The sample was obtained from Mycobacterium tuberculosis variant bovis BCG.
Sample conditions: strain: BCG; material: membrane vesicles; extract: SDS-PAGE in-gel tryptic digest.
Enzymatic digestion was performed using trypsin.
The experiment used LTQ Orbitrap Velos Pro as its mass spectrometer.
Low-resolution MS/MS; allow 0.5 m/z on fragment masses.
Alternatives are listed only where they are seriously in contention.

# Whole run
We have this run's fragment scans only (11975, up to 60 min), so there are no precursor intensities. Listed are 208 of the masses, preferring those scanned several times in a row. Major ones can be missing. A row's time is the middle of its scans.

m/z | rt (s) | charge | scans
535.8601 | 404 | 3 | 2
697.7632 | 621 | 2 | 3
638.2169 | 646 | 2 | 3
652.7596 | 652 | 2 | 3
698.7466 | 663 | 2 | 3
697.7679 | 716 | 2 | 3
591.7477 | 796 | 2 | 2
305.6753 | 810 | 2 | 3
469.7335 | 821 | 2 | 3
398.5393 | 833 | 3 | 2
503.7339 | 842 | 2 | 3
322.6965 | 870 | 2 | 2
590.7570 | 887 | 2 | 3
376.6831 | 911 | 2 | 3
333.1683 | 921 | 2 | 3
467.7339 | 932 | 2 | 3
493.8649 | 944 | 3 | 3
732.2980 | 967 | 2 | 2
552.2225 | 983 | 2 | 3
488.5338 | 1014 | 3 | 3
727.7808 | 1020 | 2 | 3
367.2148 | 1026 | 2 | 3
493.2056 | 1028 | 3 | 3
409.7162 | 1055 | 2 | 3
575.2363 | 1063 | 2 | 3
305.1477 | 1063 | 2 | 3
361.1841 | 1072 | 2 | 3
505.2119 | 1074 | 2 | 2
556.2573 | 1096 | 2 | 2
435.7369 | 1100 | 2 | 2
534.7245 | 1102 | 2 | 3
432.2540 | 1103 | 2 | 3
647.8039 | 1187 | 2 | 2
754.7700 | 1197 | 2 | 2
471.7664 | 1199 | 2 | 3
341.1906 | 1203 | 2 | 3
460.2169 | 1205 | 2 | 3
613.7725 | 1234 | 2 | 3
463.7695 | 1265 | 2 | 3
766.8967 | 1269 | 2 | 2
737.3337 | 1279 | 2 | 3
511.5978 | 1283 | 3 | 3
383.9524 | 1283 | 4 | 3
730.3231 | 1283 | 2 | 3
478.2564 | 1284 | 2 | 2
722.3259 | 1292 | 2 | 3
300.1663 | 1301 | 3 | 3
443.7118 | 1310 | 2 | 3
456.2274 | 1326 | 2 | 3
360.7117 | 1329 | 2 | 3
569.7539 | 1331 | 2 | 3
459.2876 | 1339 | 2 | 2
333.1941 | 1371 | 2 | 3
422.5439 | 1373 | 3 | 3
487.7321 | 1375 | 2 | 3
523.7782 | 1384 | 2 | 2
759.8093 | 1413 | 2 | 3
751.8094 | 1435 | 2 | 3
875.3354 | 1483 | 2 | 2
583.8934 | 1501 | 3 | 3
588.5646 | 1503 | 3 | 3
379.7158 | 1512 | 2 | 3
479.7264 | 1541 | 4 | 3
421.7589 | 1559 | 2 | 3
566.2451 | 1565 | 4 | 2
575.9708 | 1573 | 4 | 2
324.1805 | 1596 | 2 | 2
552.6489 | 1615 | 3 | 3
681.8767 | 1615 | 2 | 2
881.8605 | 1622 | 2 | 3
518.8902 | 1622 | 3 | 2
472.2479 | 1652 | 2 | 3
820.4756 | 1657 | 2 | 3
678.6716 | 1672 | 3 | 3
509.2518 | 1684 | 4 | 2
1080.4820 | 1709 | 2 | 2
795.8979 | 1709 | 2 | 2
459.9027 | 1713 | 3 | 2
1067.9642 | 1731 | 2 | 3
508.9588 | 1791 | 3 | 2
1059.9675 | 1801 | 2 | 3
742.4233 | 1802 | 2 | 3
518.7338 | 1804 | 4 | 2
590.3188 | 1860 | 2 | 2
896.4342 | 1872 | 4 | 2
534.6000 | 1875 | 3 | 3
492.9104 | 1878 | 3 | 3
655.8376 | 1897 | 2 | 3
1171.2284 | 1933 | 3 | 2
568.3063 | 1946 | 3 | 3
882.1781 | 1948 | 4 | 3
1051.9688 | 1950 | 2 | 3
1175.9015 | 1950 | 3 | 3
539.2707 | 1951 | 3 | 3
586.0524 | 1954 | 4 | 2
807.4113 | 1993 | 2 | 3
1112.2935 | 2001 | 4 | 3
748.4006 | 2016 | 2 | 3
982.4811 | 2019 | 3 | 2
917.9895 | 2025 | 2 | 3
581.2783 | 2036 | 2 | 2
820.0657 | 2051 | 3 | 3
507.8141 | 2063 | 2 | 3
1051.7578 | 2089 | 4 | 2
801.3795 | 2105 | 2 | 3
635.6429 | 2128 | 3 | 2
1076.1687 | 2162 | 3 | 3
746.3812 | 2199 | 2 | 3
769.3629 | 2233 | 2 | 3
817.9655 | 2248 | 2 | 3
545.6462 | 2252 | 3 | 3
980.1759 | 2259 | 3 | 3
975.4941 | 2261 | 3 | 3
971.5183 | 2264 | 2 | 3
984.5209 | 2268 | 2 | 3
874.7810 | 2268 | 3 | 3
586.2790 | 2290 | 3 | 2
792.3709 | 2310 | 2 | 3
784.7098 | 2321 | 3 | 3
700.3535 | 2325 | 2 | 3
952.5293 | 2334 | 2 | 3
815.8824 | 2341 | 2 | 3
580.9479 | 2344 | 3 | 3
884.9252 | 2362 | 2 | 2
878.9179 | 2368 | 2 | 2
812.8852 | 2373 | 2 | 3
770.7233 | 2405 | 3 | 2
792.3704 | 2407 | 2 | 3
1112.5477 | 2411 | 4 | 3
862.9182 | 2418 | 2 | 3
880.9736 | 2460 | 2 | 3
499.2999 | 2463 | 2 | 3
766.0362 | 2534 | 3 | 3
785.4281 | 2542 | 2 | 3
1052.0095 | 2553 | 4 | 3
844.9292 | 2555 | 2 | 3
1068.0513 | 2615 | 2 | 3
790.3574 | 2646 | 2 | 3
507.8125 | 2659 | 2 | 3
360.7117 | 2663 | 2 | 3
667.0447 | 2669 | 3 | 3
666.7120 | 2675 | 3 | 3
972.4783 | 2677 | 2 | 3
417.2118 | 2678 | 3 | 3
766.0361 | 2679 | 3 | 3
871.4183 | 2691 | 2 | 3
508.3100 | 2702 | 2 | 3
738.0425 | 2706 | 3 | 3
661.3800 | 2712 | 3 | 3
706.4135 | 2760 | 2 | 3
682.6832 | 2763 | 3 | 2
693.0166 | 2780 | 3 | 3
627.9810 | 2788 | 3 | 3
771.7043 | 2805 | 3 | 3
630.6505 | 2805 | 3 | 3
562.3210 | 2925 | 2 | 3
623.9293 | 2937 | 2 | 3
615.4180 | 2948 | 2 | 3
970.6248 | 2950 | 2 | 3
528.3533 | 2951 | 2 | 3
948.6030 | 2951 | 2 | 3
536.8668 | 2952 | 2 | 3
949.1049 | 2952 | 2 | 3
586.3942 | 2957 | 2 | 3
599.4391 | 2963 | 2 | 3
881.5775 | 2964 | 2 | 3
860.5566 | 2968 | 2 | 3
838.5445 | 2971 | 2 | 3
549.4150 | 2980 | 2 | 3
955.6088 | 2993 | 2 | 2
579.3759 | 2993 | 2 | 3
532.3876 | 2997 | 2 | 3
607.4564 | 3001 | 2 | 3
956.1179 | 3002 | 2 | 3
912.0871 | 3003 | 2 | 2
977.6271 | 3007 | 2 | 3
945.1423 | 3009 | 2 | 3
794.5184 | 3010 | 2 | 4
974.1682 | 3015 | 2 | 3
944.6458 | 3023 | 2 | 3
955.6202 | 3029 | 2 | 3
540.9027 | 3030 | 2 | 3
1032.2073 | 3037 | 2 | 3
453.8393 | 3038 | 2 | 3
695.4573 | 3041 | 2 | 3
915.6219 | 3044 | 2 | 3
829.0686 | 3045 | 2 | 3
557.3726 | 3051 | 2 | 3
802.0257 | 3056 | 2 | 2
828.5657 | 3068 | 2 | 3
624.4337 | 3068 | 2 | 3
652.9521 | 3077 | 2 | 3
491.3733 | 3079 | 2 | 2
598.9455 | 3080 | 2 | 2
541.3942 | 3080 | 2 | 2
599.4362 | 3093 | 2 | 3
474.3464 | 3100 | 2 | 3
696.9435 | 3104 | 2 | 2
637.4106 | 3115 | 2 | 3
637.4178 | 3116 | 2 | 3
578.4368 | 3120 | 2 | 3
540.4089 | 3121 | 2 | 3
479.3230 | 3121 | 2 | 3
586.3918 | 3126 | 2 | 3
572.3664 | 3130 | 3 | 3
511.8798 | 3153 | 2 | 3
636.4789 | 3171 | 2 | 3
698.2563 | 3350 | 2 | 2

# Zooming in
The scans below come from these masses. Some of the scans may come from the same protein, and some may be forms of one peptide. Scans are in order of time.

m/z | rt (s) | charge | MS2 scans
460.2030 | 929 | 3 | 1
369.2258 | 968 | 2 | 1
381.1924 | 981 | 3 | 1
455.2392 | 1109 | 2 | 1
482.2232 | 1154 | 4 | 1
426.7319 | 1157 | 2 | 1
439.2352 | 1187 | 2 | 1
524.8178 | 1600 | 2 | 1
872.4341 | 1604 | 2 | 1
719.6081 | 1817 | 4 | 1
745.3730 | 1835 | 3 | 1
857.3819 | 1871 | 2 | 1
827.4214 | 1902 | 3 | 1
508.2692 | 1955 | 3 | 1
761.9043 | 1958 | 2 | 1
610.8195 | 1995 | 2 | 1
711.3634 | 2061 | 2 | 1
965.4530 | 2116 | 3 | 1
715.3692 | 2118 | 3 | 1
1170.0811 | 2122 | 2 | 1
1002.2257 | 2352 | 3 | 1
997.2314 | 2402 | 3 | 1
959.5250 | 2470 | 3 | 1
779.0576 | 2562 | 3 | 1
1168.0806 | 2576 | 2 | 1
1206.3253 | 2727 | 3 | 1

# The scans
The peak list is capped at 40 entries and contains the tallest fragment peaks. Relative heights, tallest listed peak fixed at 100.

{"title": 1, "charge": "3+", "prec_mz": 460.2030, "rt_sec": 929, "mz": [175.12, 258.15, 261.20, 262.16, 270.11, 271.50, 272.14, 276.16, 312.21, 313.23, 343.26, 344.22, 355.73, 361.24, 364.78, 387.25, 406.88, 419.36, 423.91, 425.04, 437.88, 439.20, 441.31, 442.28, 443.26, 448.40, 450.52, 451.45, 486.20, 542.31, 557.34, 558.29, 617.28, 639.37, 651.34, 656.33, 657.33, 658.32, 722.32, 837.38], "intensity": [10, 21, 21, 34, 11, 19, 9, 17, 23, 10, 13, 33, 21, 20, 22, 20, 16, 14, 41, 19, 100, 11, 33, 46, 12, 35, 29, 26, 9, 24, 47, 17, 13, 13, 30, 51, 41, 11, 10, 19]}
Matched peaks: [(175.12, "y1"), (312.21, "y2"), (355.73, "y6-H2O++"), (364.78, "y6++"), (419.36, "b7++"), (441.31, "y3"), (542.31, "y4"), (639.37, "y10++ or y5-H2O"), (651.34, "b5"), (722.32, "b6"), (837.38, "b7")]
Best match: TYRDDADTEHR
Posterior probability: 0.99

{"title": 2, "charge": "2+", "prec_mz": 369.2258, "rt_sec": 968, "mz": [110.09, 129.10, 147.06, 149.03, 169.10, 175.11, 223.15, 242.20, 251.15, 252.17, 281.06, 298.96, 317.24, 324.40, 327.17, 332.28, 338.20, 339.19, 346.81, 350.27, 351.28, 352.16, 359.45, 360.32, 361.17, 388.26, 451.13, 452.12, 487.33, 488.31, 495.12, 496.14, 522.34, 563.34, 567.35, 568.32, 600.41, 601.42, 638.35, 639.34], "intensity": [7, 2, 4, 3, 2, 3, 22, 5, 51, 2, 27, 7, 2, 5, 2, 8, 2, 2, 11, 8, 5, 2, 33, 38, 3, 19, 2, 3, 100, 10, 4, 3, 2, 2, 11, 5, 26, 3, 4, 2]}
Matched peaks: [(175.11, "y1"), (223.15, "a2"), (251.15, "b2"), (317.24, "y3"), (332.28, "b3-H2O"), (350.27, "b3"), (360.32, "prec-H2O++"), (388.26, "y4"), (487.33, "y5"), (488.31, "y5 isotope"), (563.34, "b6"), (600.41, "y6"), (601.42, "y6 isotope")]
Best match: HLVAAAR
Posterior probability: 0.99

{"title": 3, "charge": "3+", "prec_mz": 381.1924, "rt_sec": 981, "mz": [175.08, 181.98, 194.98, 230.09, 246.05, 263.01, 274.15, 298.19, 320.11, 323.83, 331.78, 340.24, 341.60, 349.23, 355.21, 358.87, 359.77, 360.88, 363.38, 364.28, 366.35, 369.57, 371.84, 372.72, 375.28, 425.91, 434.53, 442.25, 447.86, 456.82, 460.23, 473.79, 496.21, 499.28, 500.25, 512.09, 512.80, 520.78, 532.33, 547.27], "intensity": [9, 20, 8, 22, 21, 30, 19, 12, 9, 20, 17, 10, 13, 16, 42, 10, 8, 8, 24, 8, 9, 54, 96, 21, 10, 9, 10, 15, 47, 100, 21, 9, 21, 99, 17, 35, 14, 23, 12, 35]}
Matched peaks: [(175.08, "y1"), (230.09, "b2"), (274.15, "y2"), (298.19, "b5++"), (323.83, "y6++"), (341.60, "b6++"), (375.28, "prec-H2O+++"), (442.25, "y4-H2O"), (456.82, "y8++"), (460.23, "y4"), (496.21, "b4"), (520.78, "y9++"), (547.27, "y5")]
Best match: TQEHVSGEVR
Posterior probability: 0.99

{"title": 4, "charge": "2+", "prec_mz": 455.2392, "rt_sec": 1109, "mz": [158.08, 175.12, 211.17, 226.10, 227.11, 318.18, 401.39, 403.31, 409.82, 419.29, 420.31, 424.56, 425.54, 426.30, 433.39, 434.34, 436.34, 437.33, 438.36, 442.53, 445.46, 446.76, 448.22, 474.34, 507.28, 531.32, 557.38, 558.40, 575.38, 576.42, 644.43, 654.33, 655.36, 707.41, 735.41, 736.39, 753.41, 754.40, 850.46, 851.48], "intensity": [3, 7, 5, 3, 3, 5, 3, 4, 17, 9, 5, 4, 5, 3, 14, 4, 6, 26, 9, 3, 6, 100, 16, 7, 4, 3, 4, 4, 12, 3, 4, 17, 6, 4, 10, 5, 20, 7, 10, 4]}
Matched peaks: [(158.08, "y1-NH3"), (175.12, "y1"), (318.18, "y2-NH3"), (403.31, "b3"), (419.29, "y3-NH3"), (436.34, "y3"), (474.34, "b4"), (507.28, "y4"), (557.38, "b5-H2O"), (575.38, "b5"), (576.42, "b5 isotope"), (654.33, "y5"), (655.36, "y5 isotope"), (707.41, "a6"), (735.41, "b6"), (753.41, "y6"), (754.40, "y6 isotope")]
Best match: RVFATC(cam)R
Posterior probability: 0.99

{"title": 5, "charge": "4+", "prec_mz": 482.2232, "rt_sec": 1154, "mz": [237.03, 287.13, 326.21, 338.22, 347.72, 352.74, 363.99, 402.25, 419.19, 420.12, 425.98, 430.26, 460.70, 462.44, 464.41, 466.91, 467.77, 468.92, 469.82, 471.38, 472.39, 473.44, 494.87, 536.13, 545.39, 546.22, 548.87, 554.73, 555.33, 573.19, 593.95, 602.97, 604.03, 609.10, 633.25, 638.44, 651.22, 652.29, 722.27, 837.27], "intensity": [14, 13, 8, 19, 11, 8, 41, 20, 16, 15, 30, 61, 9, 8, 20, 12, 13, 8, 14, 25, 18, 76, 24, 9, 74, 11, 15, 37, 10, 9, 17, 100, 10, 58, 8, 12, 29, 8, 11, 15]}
Against scan 1, this peptide measures about 547.28 Da heavier. The peaks in common include that scan's b5, b7 and b7++. Moved by the same mass, divided by the ion's charge: scan 1's y6++ to 638.44 (y10++ here).
Matched peaks: [(237.03, "a2"), (326.21, "b5++"), (338.22, "y2"), (363.99, "y8+++"), (402.25, "y9+++ or b10+++"), (419.19, "b7++"), (425.98, "y10+++"), (430.26, "y6++"), (460.70, "b8-H2O++"), (464.41, "y11+++"), (469.82, "b8++"), (494.87, "y7++"), (536.13, "b4"), (545.39, "y8++"), (554.73, "y13+++"), (602.97, "y9++ or b10++"), (609.10, "y14+++"), (633.25, "b5-H2O"), (638.44, "y10++"), (651.22, "b5"), (652.29, "b5 isotope"), (722.27, "y5 or b6"), (837.27, "b7")]
Best match: TYRDDADTEHRVEYR
Posterior probability: 0.99

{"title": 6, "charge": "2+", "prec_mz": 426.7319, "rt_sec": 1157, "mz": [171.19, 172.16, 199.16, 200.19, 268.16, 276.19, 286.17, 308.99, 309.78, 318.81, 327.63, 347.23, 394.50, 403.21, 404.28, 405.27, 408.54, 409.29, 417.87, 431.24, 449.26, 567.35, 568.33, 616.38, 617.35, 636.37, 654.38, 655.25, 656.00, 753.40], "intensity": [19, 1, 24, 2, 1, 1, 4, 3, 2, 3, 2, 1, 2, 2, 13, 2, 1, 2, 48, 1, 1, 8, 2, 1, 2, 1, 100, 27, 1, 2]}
Matched peaks: [(171.19, "a2"), (199.16, "b2"), (276.19, "y2"), (286.17, "b3"), (318.81, "y6-H2O++"), (347.23, "y3"), (404.28, "y4"), (405.27, "y4 isotope"), (417.87, "prec-H2O++"), (449.26, "b4"), (567.35, "y5"), (568.33, "y5 isotope"), (654.38, "y6"), (655.25, "y6 isotope"), (753.40, "y7")]
Best match: VVSYGATR
Posterior probability: 0.99

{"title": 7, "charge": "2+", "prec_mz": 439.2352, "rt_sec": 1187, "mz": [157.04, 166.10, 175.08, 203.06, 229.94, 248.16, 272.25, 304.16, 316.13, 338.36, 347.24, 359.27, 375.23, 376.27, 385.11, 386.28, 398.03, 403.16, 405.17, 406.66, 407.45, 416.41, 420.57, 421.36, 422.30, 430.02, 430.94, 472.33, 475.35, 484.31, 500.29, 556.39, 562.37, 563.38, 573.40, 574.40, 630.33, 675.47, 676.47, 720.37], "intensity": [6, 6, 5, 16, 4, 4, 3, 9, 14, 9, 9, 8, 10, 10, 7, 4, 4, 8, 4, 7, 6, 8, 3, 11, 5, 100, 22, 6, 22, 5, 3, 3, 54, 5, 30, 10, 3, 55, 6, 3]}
Matched peaks: [(175.08, "a2"), (203.06, "b2"), (248.16, "y2"), (316.13, "b3"), (338.36, "y6++"), (359.27, "y3-NH3"), (375.23, "a4"), (376.27, "y3"), (403.16, "b4"), (430.02, "prec-H2O++"), (475.35, "y4"), (484.31, "b5-H2O"), (562.37, "y5"), (563.38, "y5 isotope"), (630.33, "b6"), (675.47, "y6"), (676.47, "y6 isotope")]
Best match: SDLSVQTK
Posterior probability: 0.99

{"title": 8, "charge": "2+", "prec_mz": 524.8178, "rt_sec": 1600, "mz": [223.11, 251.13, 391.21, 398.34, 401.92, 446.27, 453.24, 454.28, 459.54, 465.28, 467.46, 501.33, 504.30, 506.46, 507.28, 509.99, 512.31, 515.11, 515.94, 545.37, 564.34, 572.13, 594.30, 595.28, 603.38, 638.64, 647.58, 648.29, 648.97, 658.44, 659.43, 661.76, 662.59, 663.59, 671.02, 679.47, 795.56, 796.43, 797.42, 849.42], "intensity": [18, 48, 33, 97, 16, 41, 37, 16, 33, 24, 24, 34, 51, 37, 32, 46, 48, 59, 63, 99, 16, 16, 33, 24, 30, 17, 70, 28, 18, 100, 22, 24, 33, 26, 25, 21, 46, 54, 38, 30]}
Matched peaks: [(391.21, "b4"), (398.34, "y7++"), (446.27, "y4"), (504.30, "b5"), (515.94, "prec-H2O++"), (545.37, "y5"), (603.38, "b6"), (658.44, "y6"), (659.43, "y6 isotope"), (795.56, "y7")]
Best match: GPVHLVALSR
Posterior probability: 0.90

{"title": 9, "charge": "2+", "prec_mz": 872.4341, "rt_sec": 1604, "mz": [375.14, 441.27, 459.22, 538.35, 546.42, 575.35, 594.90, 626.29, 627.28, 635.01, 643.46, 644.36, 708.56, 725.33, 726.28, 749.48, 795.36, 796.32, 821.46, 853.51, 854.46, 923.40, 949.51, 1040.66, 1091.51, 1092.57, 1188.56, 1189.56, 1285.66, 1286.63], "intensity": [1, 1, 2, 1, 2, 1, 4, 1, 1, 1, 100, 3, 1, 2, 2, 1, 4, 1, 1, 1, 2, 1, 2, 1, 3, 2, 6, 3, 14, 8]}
Matched peaks: [(459.22, "b4"), (575.35, "y5"), (594.90, "y11++"), (643.46, "y12++"), (795.36, "y7"), (796.32, "y7 isotope"), (949.51, "b9"), (1091.51, "y10"), (1092.57, "y10 isotope"), (1188.56, "y11"), (1189.56, "y11 isotope"), (1285.66, "y12"), (1286.63, "y12 isotope")]
Best match: LDTEPPPAQGYSIEAR
Posterior probability: 0.90

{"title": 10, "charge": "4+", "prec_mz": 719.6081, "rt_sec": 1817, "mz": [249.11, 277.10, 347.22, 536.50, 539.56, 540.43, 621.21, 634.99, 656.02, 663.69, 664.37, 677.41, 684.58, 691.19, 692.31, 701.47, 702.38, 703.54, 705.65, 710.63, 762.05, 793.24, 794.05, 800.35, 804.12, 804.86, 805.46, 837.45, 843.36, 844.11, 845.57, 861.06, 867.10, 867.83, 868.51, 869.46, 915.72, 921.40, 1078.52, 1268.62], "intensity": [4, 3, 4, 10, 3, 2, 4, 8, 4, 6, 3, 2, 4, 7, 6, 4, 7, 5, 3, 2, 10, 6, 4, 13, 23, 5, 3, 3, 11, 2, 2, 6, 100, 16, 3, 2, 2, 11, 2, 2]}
Matched peaks: [(249.11, "a2"), (277.10, "b2"), (536.50, "y15+++"), (656.02, "y12++"), (762.05, "y21+++"), (800.35, "y22+++"), (804.12, "y15++"), (843.36, "y23+++"), (867.10, "y24+++"), (867.83, "y16++ or b24+++"), (921.40, "y25+++"), (1268.62, "b11")]
Best match: LYAEDPAHGWQPQAGVM(ox)HTIEVPGVR at M+1
Posterior probability: 0.85
Other contenders: LYAEDPAHGWQPQAGVMHTIEVP(ox)GVR at M+1, probability 0.05

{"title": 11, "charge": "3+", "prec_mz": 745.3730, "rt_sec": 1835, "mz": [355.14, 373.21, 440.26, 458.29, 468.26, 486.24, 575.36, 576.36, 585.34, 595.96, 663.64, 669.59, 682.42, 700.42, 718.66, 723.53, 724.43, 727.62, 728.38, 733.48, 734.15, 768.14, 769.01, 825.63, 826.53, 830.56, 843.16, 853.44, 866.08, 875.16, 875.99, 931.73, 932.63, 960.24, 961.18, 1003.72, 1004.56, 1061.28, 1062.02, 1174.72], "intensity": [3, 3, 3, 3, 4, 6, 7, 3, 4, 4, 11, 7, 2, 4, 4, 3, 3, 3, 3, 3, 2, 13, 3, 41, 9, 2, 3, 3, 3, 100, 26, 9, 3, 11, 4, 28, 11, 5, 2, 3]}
Matched peaks: [(355.14, "b4-H2O"), (373.21, "b4"), (468.26, "b5-H2O"), (486.24, "b5"), (575.36, "y5"), (576.36, "y5 isotope"), (585.34, "b6"), (595.96, "y10++"), (700.42, "b7"), (768.14, "y14++"), (825.63, "y15++"), (830.56, "b16++"), (853.44, "y7"), (875.16, "y16++"), (931.73, "y17++"), (960.24, "y18++"), (1003.72, "y19++"), (1061.28, "y20++")]
Best match: LDSGLVDGSTVSIHYDPM(ox)LAK
Posterior probability: 0.50
Other contenders: LDSGIVDGSTVSIHYDPM(ox)LAK, probability 0.50

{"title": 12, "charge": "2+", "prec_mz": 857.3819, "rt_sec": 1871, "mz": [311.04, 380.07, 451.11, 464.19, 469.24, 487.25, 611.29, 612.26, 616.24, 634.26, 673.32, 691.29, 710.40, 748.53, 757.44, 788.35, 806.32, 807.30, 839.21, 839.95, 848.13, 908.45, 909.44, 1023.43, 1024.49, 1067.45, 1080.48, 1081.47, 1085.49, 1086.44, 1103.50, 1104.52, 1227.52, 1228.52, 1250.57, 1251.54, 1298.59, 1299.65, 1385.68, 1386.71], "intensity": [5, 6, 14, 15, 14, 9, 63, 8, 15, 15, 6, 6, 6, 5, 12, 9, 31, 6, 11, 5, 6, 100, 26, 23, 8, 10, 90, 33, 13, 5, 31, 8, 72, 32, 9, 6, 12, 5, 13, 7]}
Matched peaks: [(311.04, "b3-H2O"), (464.19, "y3"), (469.24, "b5-H2O"), (487.25, "b5"), (611.29, "y4"), (612.26, "y4 isotope"), (616.24, "b6-H2O"), (634.26, "b6"), (673.32, "b7-H2O"), (691.29, "b7"), (710.40, "y5"), (748.53, "y13-H2O++"), (757.44, "y13++"), (788.35, "b8-H2O"), (806.32, "b8"), (807.30, "b8 isotope"), (908.45, "y7"), (909.44, "y7 isotope"), (1023.43, "y8"), (1024.49, "y8 isotope"), (1080.48, "y9"), (1081.47, "y9 isotope"), (1085.49, "b11-H2O"), (1103.50, "b11"), (1104.52, "b11 isotope"), (1227.52, "y10"), (1228.52, "y10 isotope"), (1250.57, "b12"), (1251.54, "b12 isotope"), (1298.59, "y11"), (1299.65, "y11 isotope"), (1385.68, "y12"), (1386.71, "y12 isotope")]
Best match: EAQSAFGDPTVFC(cam)ER
Posterior probability: 0.99

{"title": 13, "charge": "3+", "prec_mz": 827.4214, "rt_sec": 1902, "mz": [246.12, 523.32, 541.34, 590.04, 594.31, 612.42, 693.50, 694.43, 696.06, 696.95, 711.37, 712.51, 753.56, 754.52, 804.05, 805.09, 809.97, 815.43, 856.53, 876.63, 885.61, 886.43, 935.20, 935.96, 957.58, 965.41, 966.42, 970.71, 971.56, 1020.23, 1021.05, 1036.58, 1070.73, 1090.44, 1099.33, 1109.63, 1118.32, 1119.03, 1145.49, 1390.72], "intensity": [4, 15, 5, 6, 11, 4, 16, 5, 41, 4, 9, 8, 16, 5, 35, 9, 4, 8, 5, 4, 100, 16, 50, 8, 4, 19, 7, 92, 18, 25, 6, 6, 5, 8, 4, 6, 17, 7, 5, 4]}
Matched peaks: [(246.12, "y2"), (523.32, "b6-H2O"), (541.34, "b6"), (590.04, "y12++"), (594.31, "b12++ or b7-H2O"), (612.42, "b7"), (693.50, "b8-H2O"), (694.43, "b8-H2O isotope"), (696.06, "y14++"), (711.37, "b8"), (753.56, "y15++"), (804.05, "y16++"), (856.53, "b9-H2O"), (885.61, "y17++"), (935.20, "y18++"), (957.58, "b10-H2O"), (965.41, "y9"), (966.42, "y9 isotope"), (970.71, "y19++"), (1020.23, "y20++"), (1036.58, "y10"), (1070.73, "y21++"), (1090.44, "b11 or y11-NH3"), (1099.33, "y22++"), (1118.32, "b23++"), (1390.72, "y14")]
Best match: LGLGTVAVYTDPDAAAPHVAEADAR
Posterior probability: 0.99

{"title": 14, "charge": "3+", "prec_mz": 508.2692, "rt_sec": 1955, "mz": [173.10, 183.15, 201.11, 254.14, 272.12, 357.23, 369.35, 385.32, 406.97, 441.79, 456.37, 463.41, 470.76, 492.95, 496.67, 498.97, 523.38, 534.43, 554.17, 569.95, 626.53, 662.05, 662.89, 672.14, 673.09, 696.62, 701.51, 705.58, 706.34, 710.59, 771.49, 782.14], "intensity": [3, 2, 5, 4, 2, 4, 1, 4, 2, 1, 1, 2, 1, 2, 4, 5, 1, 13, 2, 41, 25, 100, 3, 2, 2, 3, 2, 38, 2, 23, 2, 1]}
Matched peaks: [(173.10, "a2"), (201.11, "b2"), (254.14, "b3-H2O"), (357.23, "a4"), (385.32, "b4"), (498.97, "y9++"), (534.43, "y10++"), (569.95, "y11++"), (626.53, "y12++ or y5"), (662.05, "y13++"), (705.58, "y14++")]
Best match: LSAIAAALADAEHNR
Posterior probability: 0.99

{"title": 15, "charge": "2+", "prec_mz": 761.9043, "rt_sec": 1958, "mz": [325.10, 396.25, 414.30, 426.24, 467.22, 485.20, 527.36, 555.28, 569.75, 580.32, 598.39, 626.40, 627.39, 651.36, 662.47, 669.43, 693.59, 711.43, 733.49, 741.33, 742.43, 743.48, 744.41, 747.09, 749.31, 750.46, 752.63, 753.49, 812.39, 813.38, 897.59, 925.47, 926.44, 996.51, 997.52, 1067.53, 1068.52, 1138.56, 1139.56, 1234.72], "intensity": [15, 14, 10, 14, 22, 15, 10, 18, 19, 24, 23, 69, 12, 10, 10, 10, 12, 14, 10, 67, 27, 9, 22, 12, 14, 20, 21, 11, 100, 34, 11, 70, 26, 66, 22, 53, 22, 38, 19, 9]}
Matched peaks: [(426.24, "y3"), (527.36, "b6"), (555.28, "y4"), (569.75, "y11++"), (580.32, "b7-H2O"), (598.39, "b7"), (626.40, "y5"), (627.39, "y5 isotope"), (711.43, "b8"), (741.33, "y6"), (742.43, "y6 isotope"), (812.39, "y7"), (813.38, "y7 isotope"), (897.59, "b10"), (925.47, "y8"), (926.44, "y8 isotope"), (996.51, "y9"), (997.52, "y9 isotope"), (1067.53, "y10"), (1068.52, "y10 isotope"), (1138.56, "y11"), (1139.56, "y11 isotope"), (1234.72, "b13")]
Best match: LSAIAAALADAEHNR
Posterior probability: 0.99

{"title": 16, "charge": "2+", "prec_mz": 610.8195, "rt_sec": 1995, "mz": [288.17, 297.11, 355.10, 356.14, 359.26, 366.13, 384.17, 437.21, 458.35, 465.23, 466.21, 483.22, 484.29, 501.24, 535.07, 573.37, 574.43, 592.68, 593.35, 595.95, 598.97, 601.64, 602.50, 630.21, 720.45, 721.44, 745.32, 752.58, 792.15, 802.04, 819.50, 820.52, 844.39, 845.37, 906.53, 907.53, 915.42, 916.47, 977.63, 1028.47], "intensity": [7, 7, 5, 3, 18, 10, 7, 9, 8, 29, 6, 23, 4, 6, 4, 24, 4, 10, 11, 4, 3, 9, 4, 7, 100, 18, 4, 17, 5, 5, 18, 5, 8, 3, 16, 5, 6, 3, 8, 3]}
Matched peaks: [(288.17, "y2"), (297.11, "b3-H2O"), (359.26, "y3"), (384.17, "b4-H2O"), (458.35, "y4"), (483.22, "b5-H2O"), (501.24, "b5"), (573.37, "y5"), (574.43, "y5 isotope"), (601.64, "prec-H2O++"), (720.45, "y6"), (721.44, "y6 isotope"), (745.32, "b7-H2O"), (819.50, "y7"), (820.52, "y7 isotope"), (844.39, "b8-H2O"), (906.53, "y8"), (907.53, "y8 isotope"), (915.42, "b9-H2O"), (977.63, "y9"), (1028.47, "b10-H2O")]
Best match: ENASVFDVALR
Posterior probability: 0.99

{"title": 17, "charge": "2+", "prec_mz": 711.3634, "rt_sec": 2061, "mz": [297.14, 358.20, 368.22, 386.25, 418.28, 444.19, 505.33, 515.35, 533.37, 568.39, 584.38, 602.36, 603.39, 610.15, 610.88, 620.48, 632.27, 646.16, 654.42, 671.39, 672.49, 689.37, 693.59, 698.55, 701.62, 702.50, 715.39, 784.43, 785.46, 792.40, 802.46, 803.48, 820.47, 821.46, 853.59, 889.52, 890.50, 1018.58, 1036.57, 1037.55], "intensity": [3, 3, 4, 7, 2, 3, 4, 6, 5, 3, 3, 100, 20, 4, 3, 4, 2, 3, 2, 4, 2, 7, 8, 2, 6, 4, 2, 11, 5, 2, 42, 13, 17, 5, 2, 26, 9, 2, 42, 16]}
Matched peaks: [(358.20, "a5"), (368.22, "b5-H2O"), (386.25, "b5"), (418.28, "y3"), (515.35, "b6-H2O"), (533.37, "b6"), (568.39, "y10++"), (584.38, "y5-H2O"), (602.36, "y5"), (603.39, "y5 isotope"), (620.48, "b7"), (689.37, "b8-H2O"), (715.39, "y6"), (784.43, "y7-H2O"), (802.46, "y7"), (803.48, "y7 isotope"), (820.47, "b9"), (821.46, "b9 isotope"), (889.52, "y8"), (890.50, "y8 isotope"), (1018.58, "y9-H2O"), (1036.57, "y9"), (1037.55, "y9 isotope")]
Best match: ASAGVFSSIPSGWR
Posterior probability: 0.99

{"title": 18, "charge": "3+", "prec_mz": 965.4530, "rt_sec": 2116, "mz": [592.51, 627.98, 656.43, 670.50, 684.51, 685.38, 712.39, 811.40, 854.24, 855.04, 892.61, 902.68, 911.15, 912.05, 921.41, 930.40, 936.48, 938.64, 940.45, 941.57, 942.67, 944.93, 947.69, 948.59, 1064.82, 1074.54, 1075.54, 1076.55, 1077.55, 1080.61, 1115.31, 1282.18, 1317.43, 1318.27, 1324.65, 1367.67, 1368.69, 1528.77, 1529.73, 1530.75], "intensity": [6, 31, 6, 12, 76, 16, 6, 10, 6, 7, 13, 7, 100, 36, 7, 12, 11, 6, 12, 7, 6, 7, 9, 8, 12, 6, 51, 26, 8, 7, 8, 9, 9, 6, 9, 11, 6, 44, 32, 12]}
Matched peaks: nothing assigned
Best match: no confident match

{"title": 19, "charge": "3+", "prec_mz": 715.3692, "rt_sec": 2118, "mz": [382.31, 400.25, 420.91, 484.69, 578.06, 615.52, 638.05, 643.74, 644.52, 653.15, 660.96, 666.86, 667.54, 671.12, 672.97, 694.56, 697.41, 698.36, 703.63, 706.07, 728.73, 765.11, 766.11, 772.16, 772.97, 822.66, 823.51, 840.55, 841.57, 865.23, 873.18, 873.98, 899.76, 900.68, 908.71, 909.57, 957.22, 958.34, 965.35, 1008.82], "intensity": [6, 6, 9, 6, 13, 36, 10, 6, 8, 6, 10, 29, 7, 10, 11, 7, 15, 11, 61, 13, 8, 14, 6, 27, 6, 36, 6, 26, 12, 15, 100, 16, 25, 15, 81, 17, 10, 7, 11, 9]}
Matched peaks: [(382.31, "b5-H2O"), (400.25, "b5"), (420.91, "y8++"), (578.06, "y10++"), (644.52, "y6"), (653.15, "b13++"), (671.12, "y12++"), (672.97, "y19+++"), (728.73, "y13++"), (772.16, "y14++"), (822.66, "y15++"), (840.55, "y8"), (841.57, "y8 isotope"), (873.18, "y16++"), (908.71, "y17++"), (957.22, "b19++"), (965.35, "y18++"), (1008.82, "y19++")]
Best match: GASLATTSDADWKPVADILGR
Posterior probability: 0.99

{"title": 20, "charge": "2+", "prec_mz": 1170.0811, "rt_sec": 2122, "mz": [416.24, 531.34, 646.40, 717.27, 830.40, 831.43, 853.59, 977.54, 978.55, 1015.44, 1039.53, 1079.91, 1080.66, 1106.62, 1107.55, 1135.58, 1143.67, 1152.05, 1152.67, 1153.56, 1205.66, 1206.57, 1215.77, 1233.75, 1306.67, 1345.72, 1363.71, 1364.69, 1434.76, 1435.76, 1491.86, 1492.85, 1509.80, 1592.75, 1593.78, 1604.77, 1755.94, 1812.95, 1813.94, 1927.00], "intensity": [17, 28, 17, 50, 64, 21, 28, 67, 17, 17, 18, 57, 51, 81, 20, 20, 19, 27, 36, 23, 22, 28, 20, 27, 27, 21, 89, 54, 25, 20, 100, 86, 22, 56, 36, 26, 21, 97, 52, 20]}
Matched peaks: [(416.24, "y4"), (531.34, "y5"), (646.40, "y6"), (717.27, "y7"), (830.40, "y8"), (831.43, "y8 isotope"), (977.54, "y9"), (978.55, "y9 isotope"), (1015.44, "b12-H2O"), (1106.62, "y10"), (1107.55, "y10 isotope"), (1205.66, "y11"), (1215.77, "b14-H2O"), (1233.75, "b14"), (1306.67, "y12"), (1345.72, "y13-H2O"), (1363.71, "y13"), (1364.69, "y13 isotope"), (1434.76, "y14"), (1435.76, "y14 isotope"), (1491.86, "y15"), (1492.85, "y15 isotope"), (1509.80, "b16"), (1592.75, "y16"), (1593.78, "y16 isotope"), (1604.77, "b17-H2O"), (1755.94, "y17"), (1812.95, "y18"), (1813.94, "y18 isotope")]
Best match: LAASAIGYTGAGTVEFLADDSPGR
Posterior probability: 0.99

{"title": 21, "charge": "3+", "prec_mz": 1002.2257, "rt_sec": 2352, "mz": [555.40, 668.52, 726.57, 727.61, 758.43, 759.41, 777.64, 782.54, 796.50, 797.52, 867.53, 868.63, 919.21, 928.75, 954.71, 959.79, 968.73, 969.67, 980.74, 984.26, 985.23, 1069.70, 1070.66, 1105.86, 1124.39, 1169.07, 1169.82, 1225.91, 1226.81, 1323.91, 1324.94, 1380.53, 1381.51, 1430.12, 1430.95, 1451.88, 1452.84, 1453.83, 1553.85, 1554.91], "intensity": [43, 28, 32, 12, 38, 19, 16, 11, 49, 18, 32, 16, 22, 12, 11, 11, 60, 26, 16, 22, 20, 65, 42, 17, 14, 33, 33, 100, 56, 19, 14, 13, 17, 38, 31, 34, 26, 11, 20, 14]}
Matched peaks: [(555.40, "y5"), (668.52, "y6"), (726.57, "y14++"), (758.43, "b8"), (759.41, "b8 isotope"), (777.64, "b15++"), (796.50, "y7"), (797.52, "y7 isotope"), (867.53, "y8"), (868.63, "y8 isotope"), (919.21, "b18++"), (954.71, "b10"), (968.73, "y9 or b19++"), (1069.70, "y10"), (1070.66, "y10 isotope"), (1124.39, "y21++"), (1169.07, "b23++"), (1225.91, "b24++"), (1323.91, "b26++"), (1380.53, "b27++"), (1430.12, "b28++"), (1451.88, "y14"), (1452.84, "y14 isotope"), (1553.85, "b15"), (1554.91, "b15 isotope")]
Best match: KLM(ox)AAAGVPVLEELDPDAVTTAQLPVLVK
Posterior probability: 0.99

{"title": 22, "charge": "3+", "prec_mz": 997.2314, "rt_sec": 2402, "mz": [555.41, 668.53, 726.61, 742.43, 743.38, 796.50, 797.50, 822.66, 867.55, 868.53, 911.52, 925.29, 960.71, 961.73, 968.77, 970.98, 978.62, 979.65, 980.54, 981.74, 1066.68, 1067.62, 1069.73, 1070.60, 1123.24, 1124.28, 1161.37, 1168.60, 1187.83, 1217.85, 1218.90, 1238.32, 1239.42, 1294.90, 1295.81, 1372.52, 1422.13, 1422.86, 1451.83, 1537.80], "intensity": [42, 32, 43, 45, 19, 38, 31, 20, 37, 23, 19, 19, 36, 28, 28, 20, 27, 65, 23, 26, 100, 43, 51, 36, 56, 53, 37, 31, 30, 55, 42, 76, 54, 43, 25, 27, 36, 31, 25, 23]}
Matched peaks: [(555.41, "y5"), (668.53, "y6"), (726.61, "y14++"), (742.43, "b8"), (743.38, "b8 isotope"), (796.50, "y7"), (867.55, "y8"), (868.53, "y8 isotope"), (960.71, "b19++"), (968.77, "y9"), (1069.73, "y10"), (1070.60, "y10 isotope"), (1161.37, "b23++"), (1168.60, "y11"), (1217.85, "b24++"), (1372.52, "b27++"), (1422.13, "b28++"), (1422.86, "b14"), (1451.83, "y14"), (1537.80, "b15")]
Best match: KLMAAAGVPVLEELDPDAVTTAQLPVLVK at M+1
Posterior probability: 0.90

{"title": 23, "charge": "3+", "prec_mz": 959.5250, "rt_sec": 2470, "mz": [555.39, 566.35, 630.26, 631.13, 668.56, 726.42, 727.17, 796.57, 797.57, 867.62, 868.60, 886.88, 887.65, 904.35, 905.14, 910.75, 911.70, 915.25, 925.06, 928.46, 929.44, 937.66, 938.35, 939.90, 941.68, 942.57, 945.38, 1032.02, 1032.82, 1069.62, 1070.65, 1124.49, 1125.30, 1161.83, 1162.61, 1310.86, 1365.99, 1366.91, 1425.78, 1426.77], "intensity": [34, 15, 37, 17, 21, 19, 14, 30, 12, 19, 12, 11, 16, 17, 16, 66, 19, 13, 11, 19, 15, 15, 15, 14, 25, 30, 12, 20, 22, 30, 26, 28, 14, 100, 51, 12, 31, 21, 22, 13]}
Relative to scan 21, this peptide measures about 128.10 Da lighter. Recurring here: that scan's y5, y6, y7, y8, y10, y14++ and y21++. Moved by the same mass, divided by the ion's charge: scan 21's b8 to 630.26 (b7 here), b15 to 1425.78 (b14 here), b24++ to 1161.83 (b23++ here), b28++ to 1365.99 (b27++ here).
Matched peaks: [(555.39, "y5"), (630.26, "b7"), (631.13, "b7 isotope"), (668.56, "y6"), (726.42, "y14++"), (796.57, "y7"), (797.57, "y7 isotope"), (867.62, "y8"), (868.60, "y8 isotope"), (1032.02, "b21-H2O++"), (1069.62, "y10"), (1124.49, "y21++"), (1161.83, "b23++"), (1310.86, "b13"), (1365.99, "b27++"), (1425.78, "b14"), (1426.77, "b14 isotope")]
Best match: LM(ox)AAAGVPVLEELDPDAVTTAQLPVLVK
Posterior probability: 0.90

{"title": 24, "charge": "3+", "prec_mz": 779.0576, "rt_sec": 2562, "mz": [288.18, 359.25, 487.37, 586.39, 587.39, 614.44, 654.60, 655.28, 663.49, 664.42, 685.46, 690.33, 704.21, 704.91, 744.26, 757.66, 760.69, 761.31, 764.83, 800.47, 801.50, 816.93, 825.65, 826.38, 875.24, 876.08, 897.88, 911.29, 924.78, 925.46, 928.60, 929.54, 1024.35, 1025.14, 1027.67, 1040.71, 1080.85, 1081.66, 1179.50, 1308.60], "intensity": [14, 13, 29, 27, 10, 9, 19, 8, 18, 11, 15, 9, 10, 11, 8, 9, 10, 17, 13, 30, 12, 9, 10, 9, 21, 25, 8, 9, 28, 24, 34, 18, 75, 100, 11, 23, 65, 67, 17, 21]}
Matched peaks: [(288.18, "y2"), (359.25, "y3"), (487.37, "y4"), (586.39, "y5"), (587.39, "y5 isotope"), (614.44, "y11++"), (655.28, "b13++"), (685.46, "y6"), (690.33, "b7"), (704.21, "b14++"), (800.47, "y7"), (801.50, "y7 isotope"), (816.93, "b16-H2O++"), (928.60, "y8"), (929.54, "y8 isotope"), (1024.35, "b20++"), (1027.67, "y9"), (1040.71, "y19++"), (1080.85, "b21++"), (1179.50, "b12"), (1308.60, "b13")]
Best match: AAIN(deam)GDFVM(ox)TAAEVQDVVQALR
Posterior probability: 0.90

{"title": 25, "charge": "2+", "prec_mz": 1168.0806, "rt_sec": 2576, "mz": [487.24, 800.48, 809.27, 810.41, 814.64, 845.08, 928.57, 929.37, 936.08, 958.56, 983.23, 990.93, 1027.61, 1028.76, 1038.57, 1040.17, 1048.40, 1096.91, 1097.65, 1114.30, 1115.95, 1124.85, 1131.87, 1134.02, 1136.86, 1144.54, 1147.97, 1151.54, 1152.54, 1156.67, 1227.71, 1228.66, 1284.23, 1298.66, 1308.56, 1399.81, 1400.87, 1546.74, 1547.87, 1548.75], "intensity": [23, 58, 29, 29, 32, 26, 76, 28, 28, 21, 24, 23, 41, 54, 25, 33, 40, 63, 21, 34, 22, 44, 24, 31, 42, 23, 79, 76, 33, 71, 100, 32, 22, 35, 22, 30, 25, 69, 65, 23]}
The same neutral mass as scan 24, at another charge and at about the same time. The peaks in common include scan 24's b13, y4, y7, y8 and y9.
Matched peaks: [(487.24, "y4"), (800.48, "y7"), (928.57, "y8"), (983.23, "y18++"), (1027.61, "y9"), (1156.67, "y10"), (1227.71, "y11"), (1228.66, "y11 isotope"), (1298.66, "y12"), (1308.56, "b13"), (1399.81, "y13"), (1400.87, "y13 isotope"), (1546.74, "y14"), (1547.87, "y14 isotope")]
Best match: AAIN(deam)GDFVM(ox)TAAEVQDVVQALR
Posterior probability: 0.85

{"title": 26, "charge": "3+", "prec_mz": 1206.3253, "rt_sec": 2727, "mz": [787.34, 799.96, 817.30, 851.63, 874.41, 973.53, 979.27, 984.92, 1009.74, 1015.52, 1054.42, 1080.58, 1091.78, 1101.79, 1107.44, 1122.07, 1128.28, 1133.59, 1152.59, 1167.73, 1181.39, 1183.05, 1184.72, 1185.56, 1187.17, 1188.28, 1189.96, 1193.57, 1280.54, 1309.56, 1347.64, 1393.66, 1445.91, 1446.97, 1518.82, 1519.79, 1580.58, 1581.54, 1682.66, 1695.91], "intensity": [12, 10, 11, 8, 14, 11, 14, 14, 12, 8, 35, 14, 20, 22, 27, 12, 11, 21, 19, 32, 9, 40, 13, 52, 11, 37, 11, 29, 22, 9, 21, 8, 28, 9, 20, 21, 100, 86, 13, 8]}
Matched peaks: [(787.34, "y7"), (1015.52, "y30-H2O+++"), (1091.78, "y32+++"), (1128.28, "y22++"), (1347.64, "y26++"), (1445.91, "y28++"), (1518.82, "b16"), (1519.79, "b16 isotope"), (1580.58, "y31++")]
Best match: TGLALPGDPVVQLVSADVDQVVLAQDGVAHGFTVAR at M+2
Posterior probability: 0.60

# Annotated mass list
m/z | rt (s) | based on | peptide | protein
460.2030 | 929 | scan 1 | TYRDDADTEHR | accA2
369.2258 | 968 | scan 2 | HLVAAAR | argG
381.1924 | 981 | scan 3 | TQEHVSGEVR | argG
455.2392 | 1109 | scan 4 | RVFATC(cam)R | accA2
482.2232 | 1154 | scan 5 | TYRDDADTEHRVEYR | accA2
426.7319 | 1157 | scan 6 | VVSYGATR | accA2
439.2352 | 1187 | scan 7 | SDLSVQTK | DUF1259 domain-containing protein (A0AB73YJA9)
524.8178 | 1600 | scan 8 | GPVHLVALSR | accA2
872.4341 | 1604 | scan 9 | LDTEPPPAQGYSIEAR | accA2
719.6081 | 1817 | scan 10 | LYAEDPAHGWQPQAGVM(ox)HTIEVPGVR at M+1 (site uncertain) | accA2
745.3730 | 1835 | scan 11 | LDSGLVDGSTVSIHYDPM(ox)LAK (I or L uncertain) | accA2
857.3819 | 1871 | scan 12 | EAQSAFGDPTVFC(cam)ER | accA2
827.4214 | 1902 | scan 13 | LGLGTVAVYTDPDAAAPHVAEADAR | accA2
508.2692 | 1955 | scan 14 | LSAIAAALADAEHNR | accA2
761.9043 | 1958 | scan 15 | LSAIAAALADAEHNR | accA2
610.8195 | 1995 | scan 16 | ENASVFDVALR | Beta lactamase like protein (A0A045J3G1)
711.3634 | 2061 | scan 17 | ASAGVFSSIPSGWR | accA2
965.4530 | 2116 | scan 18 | unknown | -
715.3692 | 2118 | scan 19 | GASLATTSDADWKPVADILGR | DUF1259 domain-containing protein (A0AB73YJA9)
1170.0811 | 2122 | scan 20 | LAASAIGYTGAGTVEFLADDSPGR | accA2
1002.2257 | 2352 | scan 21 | KLM(ox)AAAGVPVLEELDPDAVTTAQLPVLVK | accA2
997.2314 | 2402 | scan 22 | KLMAAAGVPVLEELDPDAVTTAQLPVLVK at M+1 | accA2
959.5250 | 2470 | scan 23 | LM(ox)AAAGVPVLEELDPDAVTTAQLPVLVK | accA2
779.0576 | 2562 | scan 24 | AAIN(deam)GDFVM(ox)TAAEVQDVVQALR | DUF1259 domain-containing protein (A0AB73YJA9)
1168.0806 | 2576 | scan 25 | AAIN(deam)GDFVM(ox)TAAEVQDVVQALR | DUF1259 domain-containing protein (A0AB73YJA9)
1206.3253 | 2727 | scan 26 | TGLALPGDPVVQLVSADVDQVVLAQDGVAHGFTVAR at M+2 (uncertain) | accA2, if the peptide is right

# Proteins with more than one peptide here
- Scans 1, 4, 5, 6, 8, 9, 10, 11, 12, 13, 14, 15, 17, 20, 21, 22 and 23: 15 peptides of Biotin-dependent 3-methylcrotonyl-coenzyme A carboxylase alpha1 subunit (accA2, A0AAQ2Z292). These scans cover residues 17-23, 25-49, 119-147, 176-190, 252-275, 316-357, 371-399, 464-492, 502-516 and 567-576 of its 667 residues. Scan 26 may belong here too.
- Scans 2 and 3: 2 peptides of Argininosuccinate synthase (argG, P9WPW7). These scans cover residues 101-107 and 331-340 of its 398 residues.
- Scans 7, 19, 24 and 25: 3 peptides of DUF1259 domain-containing protein (DSJ38_03410, A0AB73YJA9). These scans cover residues 39-59, 76-83 and 247-268 of its 316 residues.